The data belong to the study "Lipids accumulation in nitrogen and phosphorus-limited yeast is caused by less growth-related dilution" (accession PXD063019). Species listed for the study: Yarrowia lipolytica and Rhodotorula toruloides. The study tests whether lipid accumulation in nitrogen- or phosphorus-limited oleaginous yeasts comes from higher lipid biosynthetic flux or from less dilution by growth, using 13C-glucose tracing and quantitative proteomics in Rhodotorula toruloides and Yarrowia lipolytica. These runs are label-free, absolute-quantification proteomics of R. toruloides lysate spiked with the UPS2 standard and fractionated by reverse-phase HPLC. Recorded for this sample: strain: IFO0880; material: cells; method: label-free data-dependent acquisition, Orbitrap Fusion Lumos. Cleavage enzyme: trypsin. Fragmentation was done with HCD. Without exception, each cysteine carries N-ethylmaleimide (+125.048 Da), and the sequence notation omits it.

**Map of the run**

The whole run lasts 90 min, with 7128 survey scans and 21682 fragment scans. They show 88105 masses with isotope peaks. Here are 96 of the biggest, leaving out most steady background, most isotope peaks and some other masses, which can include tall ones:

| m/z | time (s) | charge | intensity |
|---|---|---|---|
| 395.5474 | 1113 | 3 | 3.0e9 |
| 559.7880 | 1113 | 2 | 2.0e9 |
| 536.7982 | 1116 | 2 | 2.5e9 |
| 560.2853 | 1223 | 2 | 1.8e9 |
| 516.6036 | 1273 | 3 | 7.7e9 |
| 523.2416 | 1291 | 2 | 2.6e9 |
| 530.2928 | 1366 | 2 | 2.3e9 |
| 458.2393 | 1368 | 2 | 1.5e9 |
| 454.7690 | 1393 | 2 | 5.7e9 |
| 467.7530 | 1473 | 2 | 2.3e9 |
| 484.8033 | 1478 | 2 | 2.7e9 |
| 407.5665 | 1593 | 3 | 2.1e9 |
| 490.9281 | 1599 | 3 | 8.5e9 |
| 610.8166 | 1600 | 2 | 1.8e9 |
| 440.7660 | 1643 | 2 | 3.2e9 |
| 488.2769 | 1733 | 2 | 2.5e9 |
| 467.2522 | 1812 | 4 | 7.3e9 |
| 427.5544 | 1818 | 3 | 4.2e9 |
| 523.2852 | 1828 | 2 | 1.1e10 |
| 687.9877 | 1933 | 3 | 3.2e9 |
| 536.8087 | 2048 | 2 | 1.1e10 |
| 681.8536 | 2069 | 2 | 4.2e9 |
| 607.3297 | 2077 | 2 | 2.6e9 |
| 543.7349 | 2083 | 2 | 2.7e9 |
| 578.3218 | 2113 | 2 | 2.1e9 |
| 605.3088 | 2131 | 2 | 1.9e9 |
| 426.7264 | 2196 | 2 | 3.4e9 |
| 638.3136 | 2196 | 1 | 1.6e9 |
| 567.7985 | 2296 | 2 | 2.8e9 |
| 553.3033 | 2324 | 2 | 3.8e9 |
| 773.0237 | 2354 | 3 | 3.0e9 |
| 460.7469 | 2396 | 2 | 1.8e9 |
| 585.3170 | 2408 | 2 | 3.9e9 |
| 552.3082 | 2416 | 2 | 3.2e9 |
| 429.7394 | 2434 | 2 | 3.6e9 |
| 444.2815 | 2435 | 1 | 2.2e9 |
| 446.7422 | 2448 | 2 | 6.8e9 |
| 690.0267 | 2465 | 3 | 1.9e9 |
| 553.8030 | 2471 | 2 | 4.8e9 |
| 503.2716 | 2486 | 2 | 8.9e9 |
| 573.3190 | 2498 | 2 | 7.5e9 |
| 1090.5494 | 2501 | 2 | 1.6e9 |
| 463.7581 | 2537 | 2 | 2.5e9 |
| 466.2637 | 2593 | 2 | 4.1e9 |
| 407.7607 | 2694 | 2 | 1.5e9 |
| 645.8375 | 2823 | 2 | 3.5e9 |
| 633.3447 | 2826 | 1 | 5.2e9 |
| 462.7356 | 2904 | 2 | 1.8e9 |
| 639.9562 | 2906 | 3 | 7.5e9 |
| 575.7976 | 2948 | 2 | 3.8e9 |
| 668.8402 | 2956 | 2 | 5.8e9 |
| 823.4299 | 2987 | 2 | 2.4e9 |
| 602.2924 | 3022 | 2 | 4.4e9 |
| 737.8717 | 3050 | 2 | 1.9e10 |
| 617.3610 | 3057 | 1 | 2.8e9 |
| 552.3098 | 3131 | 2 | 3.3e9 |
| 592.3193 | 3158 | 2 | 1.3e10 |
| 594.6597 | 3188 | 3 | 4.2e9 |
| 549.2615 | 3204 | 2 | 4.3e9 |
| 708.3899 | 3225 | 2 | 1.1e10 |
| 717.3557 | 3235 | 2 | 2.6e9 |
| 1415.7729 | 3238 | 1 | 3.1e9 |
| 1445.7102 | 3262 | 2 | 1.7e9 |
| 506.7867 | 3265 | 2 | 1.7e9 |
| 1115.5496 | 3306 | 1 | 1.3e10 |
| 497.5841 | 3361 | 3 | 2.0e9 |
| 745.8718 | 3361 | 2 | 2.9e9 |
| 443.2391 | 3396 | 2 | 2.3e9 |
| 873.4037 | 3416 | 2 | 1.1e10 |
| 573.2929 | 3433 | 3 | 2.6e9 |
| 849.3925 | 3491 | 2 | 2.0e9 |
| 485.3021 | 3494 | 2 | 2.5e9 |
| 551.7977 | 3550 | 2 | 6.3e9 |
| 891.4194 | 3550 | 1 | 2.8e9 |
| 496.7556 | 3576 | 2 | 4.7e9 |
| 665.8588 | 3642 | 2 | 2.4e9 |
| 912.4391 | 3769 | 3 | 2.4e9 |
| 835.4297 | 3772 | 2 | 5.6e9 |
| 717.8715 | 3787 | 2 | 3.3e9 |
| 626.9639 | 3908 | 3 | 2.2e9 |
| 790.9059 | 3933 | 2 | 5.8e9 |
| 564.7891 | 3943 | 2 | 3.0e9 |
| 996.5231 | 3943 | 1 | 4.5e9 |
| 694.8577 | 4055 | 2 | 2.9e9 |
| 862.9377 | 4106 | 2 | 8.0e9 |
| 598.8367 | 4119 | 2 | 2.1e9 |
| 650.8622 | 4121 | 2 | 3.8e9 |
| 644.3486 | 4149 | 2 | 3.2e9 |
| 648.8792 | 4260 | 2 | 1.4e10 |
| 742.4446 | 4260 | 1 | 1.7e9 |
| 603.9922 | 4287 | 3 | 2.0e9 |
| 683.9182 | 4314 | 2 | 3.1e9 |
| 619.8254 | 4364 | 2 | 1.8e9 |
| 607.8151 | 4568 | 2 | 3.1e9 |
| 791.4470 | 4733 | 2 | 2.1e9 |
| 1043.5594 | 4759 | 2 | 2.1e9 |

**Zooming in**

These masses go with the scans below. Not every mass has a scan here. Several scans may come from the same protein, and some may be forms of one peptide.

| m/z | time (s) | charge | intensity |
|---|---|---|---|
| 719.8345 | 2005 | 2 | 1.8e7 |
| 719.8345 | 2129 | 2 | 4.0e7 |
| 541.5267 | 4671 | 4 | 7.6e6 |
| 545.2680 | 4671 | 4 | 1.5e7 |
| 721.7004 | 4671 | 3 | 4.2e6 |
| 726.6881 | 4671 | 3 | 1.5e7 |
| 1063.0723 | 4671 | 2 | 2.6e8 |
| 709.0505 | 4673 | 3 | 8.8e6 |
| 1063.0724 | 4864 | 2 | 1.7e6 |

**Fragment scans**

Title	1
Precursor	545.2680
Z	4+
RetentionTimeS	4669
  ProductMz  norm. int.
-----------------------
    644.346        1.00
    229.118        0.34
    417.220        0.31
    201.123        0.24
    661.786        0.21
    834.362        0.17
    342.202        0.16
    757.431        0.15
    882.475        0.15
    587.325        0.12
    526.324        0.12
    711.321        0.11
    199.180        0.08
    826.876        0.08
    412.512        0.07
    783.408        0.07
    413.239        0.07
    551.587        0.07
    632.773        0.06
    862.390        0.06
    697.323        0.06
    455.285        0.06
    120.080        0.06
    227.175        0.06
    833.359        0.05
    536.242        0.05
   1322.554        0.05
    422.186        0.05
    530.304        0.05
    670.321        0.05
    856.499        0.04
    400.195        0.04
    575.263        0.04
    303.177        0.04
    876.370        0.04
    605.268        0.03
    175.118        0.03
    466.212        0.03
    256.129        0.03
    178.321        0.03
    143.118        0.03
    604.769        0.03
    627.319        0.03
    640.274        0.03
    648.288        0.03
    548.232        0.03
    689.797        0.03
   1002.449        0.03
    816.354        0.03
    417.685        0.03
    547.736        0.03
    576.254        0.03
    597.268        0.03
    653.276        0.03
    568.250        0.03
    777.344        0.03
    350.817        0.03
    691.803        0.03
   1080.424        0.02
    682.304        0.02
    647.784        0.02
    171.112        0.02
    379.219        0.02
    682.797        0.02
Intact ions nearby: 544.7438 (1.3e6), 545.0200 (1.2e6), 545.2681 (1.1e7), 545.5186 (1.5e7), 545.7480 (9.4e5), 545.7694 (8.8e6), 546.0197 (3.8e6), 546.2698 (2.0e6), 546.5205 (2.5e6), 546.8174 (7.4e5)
Best hit: VEIIAPAEFQGNVIGGINQR and an iron(III) ion in place of three protons (+52.911 Da), position not fixed by the fragments
Chance of being right: 90%
Protein: Elongation factor G, mitochondrial (FGENESH: predicted gene_2.367, A0A0K3C9M7)
Assignments:
imm. F	120.080
int. IG-CO	143.118
int. IG	171.112
y1	175.118
int. II-CO	199.180
a2	201.123
int. II	227.175
b2	229.118
y2	303.177
b3	342.202
y7^2	379.219
y3-NH3	400.195
y3	417.220
b4	455.285
b5	526.324
y4	530.304
y5	587.325
y6-NH3	627.319
y6	644.346
y7	757.431
y15^2	826.876
y8	856.499
y16^2	862.390
b8	876.370
b12	1322.554

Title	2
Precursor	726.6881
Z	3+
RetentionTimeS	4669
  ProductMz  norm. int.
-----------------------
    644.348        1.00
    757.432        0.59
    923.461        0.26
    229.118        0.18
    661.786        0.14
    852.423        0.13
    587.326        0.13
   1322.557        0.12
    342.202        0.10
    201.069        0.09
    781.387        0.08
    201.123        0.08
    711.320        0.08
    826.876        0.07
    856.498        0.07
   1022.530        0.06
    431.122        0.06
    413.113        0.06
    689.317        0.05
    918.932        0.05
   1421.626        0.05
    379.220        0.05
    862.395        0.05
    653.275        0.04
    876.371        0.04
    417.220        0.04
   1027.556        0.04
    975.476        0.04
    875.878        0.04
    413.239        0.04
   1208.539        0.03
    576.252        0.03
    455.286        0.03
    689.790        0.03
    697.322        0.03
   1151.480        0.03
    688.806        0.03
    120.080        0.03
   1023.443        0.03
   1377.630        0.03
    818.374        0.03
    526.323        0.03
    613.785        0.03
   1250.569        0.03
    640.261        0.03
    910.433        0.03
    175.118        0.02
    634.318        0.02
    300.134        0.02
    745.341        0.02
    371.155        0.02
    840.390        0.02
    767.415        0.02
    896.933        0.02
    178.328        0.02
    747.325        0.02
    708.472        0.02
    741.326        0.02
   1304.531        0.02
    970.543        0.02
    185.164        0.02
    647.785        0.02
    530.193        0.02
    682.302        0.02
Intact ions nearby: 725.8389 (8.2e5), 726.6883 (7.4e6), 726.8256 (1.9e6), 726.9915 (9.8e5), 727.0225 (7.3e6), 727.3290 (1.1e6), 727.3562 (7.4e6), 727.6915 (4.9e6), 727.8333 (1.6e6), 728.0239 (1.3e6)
The same neutral mass as scan 1, at another charge and at about the same time. Shared peaks include scan 1's y3, y5, y6, y7, y7^2, y8, y15^2 and y16^2.
Best hit: VEIIAPAEFQGNVIGGINQR, carrying an iron(III) ion in place of three protons (+52.911 Da) at an undetermined site
Chance of being right: 90%
Protein: Elongation factor G, mitochondrial (FGENESH: predicted gene_2.367, A0A0K3C9M7)
Assignments:
imm. F	120.080
y1	175.118
a2	201.123
b2	229.118
b3	342.202
y7^2	379.220
y3	417.220
b4	455.286
b5	526.323
y5	587.326
y6	644.348
y7	757.432
y15^2	826.876
y8	856.498
y16^2	862.395
b8	876.371
y17^2	918.932
y9	970.543
y18^2	975.476
b9	1023.443
y10	1027.556
b12	1322.557
b13	1421.626

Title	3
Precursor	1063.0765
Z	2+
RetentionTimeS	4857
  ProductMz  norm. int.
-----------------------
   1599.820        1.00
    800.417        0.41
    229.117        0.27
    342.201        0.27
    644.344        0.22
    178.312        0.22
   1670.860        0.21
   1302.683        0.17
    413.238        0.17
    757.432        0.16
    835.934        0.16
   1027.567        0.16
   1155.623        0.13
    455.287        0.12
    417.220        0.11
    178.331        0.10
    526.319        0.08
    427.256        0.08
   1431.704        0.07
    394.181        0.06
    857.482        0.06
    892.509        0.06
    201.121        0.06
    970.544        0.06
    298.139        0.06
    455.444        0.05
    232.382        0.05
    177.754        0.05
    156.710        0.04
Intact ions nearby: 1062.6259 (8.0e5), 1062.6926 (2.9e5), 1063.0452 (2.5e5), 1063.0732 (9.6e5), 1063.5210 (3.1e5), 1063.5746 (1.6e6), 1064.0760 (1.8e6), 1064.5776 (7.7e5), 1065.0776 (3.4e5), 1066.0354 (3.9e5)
Against scan 2, the neutral mass is about 52.90 Da lighter. The peaks in common include that scan's b2, b3, b4, b5, y3, y6, y7 and y10. Moved by the same mass, divided by the ion's charge: scan 2's y15^2 to 800.417, y16^2 to 835.934.
Best hit: VEIIAPAEFQGNVIGGINQR
Chance of being right: 99%
Protein: Elongation factor G, mitochondrial (FGENESH: predicted gene_2.367, A0A0K3C9M7)
Assignments:
a2	201.121
b2	229.117
int. PAE	298.139
b3	342.201
y3	417.220
int. EIIA	427.256
b4	455.287
b5	526.319
y6	644.344
y7	757.432
y15^2	800.417
y16^2	835.934
y10	1027.567
b11	1155.623
y12	1302.683
y15	1599.820
y16	1670.860

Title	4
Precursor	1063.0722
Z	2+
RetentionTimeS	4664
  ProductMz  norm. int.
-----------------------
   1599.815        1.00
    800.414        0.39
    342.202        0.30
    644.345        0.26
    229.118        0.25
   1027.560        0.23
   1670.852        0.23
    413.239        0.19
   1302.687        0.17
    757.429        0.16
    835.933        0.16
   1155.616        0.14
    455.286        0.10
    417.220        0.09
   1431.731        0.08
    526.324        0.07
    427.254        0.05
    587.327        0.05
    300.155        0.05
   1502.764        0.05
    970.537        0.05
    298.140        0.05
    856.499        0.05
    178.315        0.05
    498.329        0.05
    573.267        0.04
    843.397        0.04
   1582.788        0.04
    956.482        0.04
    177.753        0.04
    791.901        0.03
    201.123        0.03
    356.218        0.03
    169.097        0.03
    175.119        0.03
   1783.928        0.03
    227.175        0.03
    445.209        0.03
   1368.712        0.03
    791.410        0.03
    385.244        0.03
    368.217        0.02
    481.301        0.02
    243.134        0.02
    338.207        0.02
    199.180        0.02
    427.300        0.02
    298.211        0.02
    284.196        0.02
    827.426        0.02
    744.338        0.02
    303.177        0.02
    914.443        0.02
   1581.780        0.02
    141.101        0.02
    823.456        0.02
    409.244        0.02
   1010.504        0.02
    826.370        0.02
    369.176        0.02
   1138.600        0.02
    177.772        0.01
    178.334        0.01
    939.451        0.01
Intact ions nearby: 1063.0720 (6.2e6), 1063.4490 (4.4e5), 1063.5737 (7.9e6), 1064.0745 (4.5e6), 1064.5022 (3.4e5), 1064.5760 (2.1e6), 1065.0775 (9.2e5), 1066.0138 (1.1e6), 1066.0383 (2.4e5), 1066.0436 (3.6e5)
The same precursor as scan 3, but 3 min earlier. Shared peaks include scan 3's y6, y7, y10, y12, y15, y15^2, y16 and y16^2.
Best hit: VEIIAPAEFQGNVIGGINQR
Chance of being right: 99%
Protein: Elongation factor G, mitochondrial (FGENESH: predicted gene_2.367, A0A0K3C9M7)
Assignments:
int. AP-CO	141.101
int. AP	169.097
y1	175.119
int. II-CO	199.180
a2	201.123
int. II	227.175
b2	229.118
int. EI	243.134
int. PAE	298.140
int. IIA	298.211
y2	303.177
int. EII-H2O	338.207
b3	342.202
int. EII	356.218
int. APAE	369.176
y3	417.220
int. EIIA	427.254
int. PAEF	445.209
b4	455.286
a5	498.329
b5	526.324
int. PAEFQ	573.267
y5	587.327
y6	644.345
y7	757.429
y15-H2O^2	791.410
y15-NH3^2	791.901
y15^2	800.414
b8	823.456
y16-NH3^2	827.426
y16^2	835.933
y8	856.499
y10	1027.560
y12	1302.687
b13	1368.712
y13	1431.731
y14	1502.764
y15-NH3	1582.788
y15	1599.815
y16	1670.852
y17	1783.928

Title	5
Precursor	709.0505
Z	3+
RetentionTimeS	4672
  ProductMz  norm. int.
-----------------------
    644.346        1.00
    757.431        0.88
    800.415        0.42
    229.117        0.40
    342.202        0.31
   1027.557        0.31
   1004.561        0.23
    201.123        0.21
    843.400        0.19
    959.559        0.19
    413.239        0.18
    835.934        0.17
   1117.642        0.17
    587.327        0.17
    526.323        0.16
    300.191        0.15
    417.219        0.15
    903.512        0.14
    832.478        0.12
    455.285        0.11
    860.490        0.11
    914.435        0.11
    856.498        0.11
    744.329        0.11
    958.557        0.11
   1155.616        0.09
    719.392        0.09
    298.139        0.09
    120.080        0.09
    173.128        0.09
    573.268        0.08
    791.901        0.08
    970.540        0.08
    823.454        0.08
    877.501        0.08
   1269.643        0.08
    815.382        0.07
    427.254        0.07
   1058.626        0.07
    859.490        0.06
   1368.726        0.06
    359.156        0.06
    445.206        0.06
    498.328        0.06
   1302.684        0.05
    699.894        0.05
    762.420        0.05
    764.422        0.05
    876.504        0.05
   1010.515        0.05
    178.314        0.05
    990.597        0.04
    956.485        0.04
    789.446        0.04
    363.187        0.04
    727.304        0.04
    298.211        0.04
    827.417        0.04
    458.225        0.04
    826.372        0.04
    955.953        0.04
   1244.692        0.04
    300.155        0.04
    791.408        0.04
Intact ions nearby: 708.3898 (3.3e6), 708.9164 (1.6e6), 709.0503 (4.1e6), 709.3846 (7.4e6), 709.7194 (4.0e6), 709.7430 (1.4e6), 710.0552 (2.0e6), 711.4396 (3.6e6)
The same neutral mass as scan 4, at another charge and at about the same time. Shared peaks include scan 4's y5, y6, y7, y8, y10, y12, y15^2 and y16^2.
Best hit: VEIIAPAEFQGNVIGGINQR
Chance of being right: 99%
Protein: Elongation factor G, mitochondrial (FGENESH: predicted gene_2.367, A0A0K3C9M7)
Assignments:
imm. F	120.080
a2	201.123
b2	229.117
int. PAE	298.139
int. IIA	298.211
b3	342.202
y3	417.219
int. EIIA	427.254
int. PAEF	445.206
b4	455.285
a5	498.328
b5	526.323
int. PAEFQ	573.268
y5	587.327
y6	644.346
y7	757.431
y15-H2O^2	791.408
y15-NH3^2	791.901
y15^2	800.415
b8	823.454
y16-NH3^2	827.417
y16^2	835.934
y8	856.498
y10	1027.557
b12	1269.643
y12	1302.684
b13	1368.726

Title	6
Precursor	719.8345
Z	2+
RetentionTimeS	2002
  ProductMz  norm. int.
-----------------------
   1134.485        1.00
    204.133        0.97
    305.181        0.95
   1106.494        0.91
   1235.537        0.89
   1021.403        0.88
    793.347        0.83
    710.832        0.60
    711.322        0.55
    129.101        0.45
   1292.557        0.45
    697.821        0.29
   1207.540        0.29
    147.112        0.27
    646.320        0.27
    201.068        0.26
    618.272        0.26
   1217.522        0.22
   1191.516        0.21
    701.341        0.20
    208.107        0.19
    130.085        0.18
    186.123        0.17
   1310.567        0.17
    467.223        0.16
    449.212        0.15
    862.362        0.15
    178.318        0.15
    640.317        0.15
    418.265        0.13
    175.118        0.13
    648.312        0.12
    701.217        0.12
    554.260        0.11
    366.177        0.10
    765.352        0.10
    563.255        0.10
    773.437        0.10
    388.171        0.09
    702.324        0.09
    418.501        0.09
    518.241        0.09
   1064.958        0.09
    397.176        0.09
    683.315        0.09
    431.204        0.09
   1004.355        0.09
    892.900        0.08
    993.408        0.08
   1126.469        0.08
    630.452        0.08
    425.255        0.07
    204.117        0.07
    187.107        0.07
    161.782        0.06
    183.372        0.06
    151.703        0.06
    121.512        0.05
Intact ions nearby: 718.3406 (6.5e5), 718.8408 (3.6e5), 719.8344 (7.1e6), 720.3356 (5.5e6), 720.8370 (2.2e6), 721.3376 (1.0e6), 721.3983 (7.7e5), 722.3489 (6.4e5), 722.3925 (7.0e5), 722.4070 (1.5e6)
Best hit: REYNTECITGK
Chance of being right: 99%
Protein: Elongation factor G, mitochondrial (FGENESH: predicted gene_2.367, A0A0K3C9M7)
Assignments:
y1-H2O	129.101
y1-NH3	130.085
y1	147.112
y2-H2O	186.123
y2-NH3	187.107
y2	204.133
y3	305.181
b6-H2O^2	388.171
b6^2	397.176
y4	418.265
b3-H2O	431.204
b3	449.212
b4	563.255
b9^2	618.272
y5	646.320
prec-H2O^2	710.832
prec-NH3^2	711.322
a6	765.352
b6	793.347
a7	993.408
b7	1021.403
a8	1106.494
b8	1134.485
a9	1207.540
b9-H2O	1217.522
b9	1235.537
b10	1292.557

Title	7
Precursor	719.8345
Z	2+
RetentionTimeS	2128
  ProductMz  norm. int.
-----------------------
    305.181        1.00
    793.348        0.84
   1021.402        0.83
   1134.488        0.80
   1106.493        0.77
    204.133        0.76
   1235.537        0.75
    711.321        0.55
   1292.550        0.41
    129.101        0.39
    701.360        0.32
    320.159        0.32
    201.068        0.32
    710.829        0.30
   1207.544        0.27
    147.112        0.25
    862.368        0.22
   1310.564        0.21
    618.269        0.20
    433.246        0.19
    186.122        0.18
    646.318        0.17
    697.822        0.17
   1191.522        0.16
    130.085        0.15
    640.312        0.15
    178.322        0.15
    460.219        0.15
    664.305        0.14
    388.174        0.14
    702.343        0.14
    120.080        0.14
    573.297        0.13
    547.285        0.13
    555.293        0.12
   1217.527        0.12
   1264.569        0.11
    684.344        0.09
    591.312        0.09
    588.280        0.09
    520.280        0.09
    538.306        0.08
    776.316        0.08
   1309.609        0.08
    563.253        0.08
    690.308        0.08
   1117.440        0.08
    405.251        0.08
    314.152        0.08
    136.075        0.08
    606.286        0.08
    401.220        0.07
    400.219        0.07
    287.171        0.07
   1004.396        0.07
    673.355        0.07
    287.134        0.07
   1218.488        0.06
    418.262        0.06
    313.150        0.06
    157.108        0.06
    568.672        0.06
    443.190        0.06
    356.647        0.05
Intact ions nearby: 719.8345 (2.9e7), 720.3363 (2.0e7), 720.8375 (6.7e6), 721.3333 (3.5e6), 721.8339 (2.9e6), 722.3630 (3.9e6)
Same precursor as scan 6, but 2 min later. The peaks in common include scan 6's b9, b9^2, b10, y1, y2, y3, y4 and y5.
Best hit: REYNTECITGK
Chance of being right: 99%
Protein: Elongation factor G, mitochondrial (FGENESH: predicted gene_2.367, A0A0K3C9M7)
Assignments:
y1-H2O	129.101
y1-NH3	130.085
imm. Y	136.075
y1	147.112
y2-H2O	186.122
y2	204.133
y3-H2O	287.171
y3	305.181
b6-H2O^2	388.174
y4	418.262
int. CIT	443.190
b4	563.253
b9^2	618.269
y5	646.318
b5	664.305
prec-H2O^2	710.829
prec-NH3^2	711.321
b6-NH3	776.316
b6	793.348
b7-NH3	1004.396
b7	1021.402
a8	1106.493
b8-NH3	1117.440
b8	1134.488
a9	1207.544
b9-H2O	1217.527
b9-NH3	1218.488
b9	1235.537
y10-H2O	1264.569
b10	1292.550

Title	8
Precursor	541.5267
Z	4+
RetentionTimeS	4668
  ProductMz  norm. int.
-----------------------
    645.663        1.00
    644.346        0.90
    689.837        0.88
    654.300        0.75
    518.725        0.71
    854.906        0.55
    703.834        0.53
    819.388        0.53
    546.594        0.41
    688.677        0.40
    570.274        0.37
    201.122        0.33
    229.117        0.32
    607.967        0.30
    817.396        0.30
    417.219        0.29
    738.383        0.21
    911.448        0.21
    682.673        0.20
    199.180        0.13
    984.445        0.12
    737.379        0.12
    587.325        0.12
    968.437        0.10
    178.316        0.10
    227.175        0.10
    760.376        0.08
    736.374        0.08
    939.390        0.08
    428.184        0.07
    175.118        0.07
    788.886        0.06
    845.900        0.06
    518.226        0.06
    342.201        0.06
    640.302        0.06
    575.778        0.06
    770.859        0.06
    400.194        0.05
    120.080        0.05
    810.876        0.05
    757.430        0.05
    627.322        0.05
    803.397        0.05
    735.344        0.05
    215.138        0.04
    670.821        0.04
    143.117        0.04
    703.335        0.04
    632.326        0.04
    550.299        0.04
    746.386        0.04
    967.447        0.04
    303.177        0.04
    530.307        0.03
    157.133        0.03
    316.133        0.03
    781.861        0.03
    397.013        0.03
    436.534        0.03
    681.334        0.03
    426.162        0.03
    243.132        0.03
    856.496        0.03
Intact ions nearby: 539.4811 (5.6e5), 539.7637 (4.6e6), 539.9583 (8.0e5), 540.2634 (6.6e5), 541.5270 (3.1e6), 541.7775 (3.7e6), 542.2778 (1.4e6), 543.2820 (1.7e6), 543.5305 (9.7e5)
Against scan 3, the neutral mass is about 37.94 Da heavier. Recurring here: scan 3's b2, b3, y3, y6 and y7. Moved by the same mass, divided by the ion's charge: scan 3's y15^2 to 819.388, y16^2 to 854.906.
Best hit: VEIIAPAEFQGNVIGGINQR + a calcium ion in place of two protons (+37.947 Da) (site open)
Chance of being right: 90%
Protein: Elongation factor G, mitochondrial (FGENESH: predicted gene_2.367, A0A0K3C9M7)
Assignments:
imm. F	120.080
y1	175.118
a2	201.122
b2	229.117
y2	303.177
b3	342.201
y3-NH3	400.194
y3	417.219
y4	530.307
y5	587.325
y6-NH3	627.322
y6	644.346
y13^2	735.344
y7	757.430
y14^2	770.859
y15-NH3^2	810.876
y15^2	819.388
y16-H2O^2	845.900
y16^2	854.906
y8	856.496
y17^2	911.448

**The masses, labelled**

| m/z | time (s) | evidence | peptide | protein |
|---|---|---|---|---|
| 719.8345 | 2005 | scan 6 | REYNTECITGK | Elongation factor G, mitochondrial (A0A0K3C9M7) |
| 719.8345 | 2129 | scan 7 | REYNTECITGK | Elongation factor G, mitochondrial (A0A0K3C9M7) |
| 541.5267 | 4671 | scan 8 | VEIIAPAEFQGNVIGGINQR and a calcium ion in place of two protons (+37.947 Da), position not fixed by the fragments | Elongation factor G, mitochondrial (A0A0K3C9M7) |
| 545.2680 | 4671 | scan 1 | VEIIAPAEFQGNVIGGINQR, carrying an iron(III) ion in place of three protons (+52.911 Da) at an undetermined site | Elongation factor G, mitochondrial (A0A0K3C9M7) |
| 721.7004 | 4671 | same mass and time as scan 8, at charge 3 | VEIIAPAEFQGNVIGGINQR plus a calcium ion in place of two protons (+37.947 Da), site not determined | Elongation factor G, mitochondrial (A0A0K3C9M7) |
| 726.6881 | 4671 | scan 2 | VEIIAPAEFQGNVIGGINQR, carrying an iron(III) ion in place of three protons (+52.911 Da) at an undetermined site | Elongation factor G, mitochondrial (A0A0K3C9M7) |
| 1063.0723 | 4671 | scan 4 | VEIIAPAEFQGNVIGGINQR | Elongation factor G, mitochondrial (A0A0K3C9M7) |
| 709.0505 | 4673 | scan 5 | VEIIAPAEFQGNVIGGINQR | Elongation factor G, mitochondrial (A0A0K3C9M7) |
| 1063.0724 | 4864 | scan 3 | VEIIAPAEFQGNVIGGINQR | Elongation factor G, mitochondrial (A0A0K3C9M7) |

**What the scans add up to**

- Scans 1, 2, 3, 4, 5, 6, 7 and 8: 2 peptides of Elongation factor G, mitochondrial (FGENESH: predicted gene_2.367, A0A0K3C9M7). These scans cover residues 554-564 and 698-717 of its 789 residues.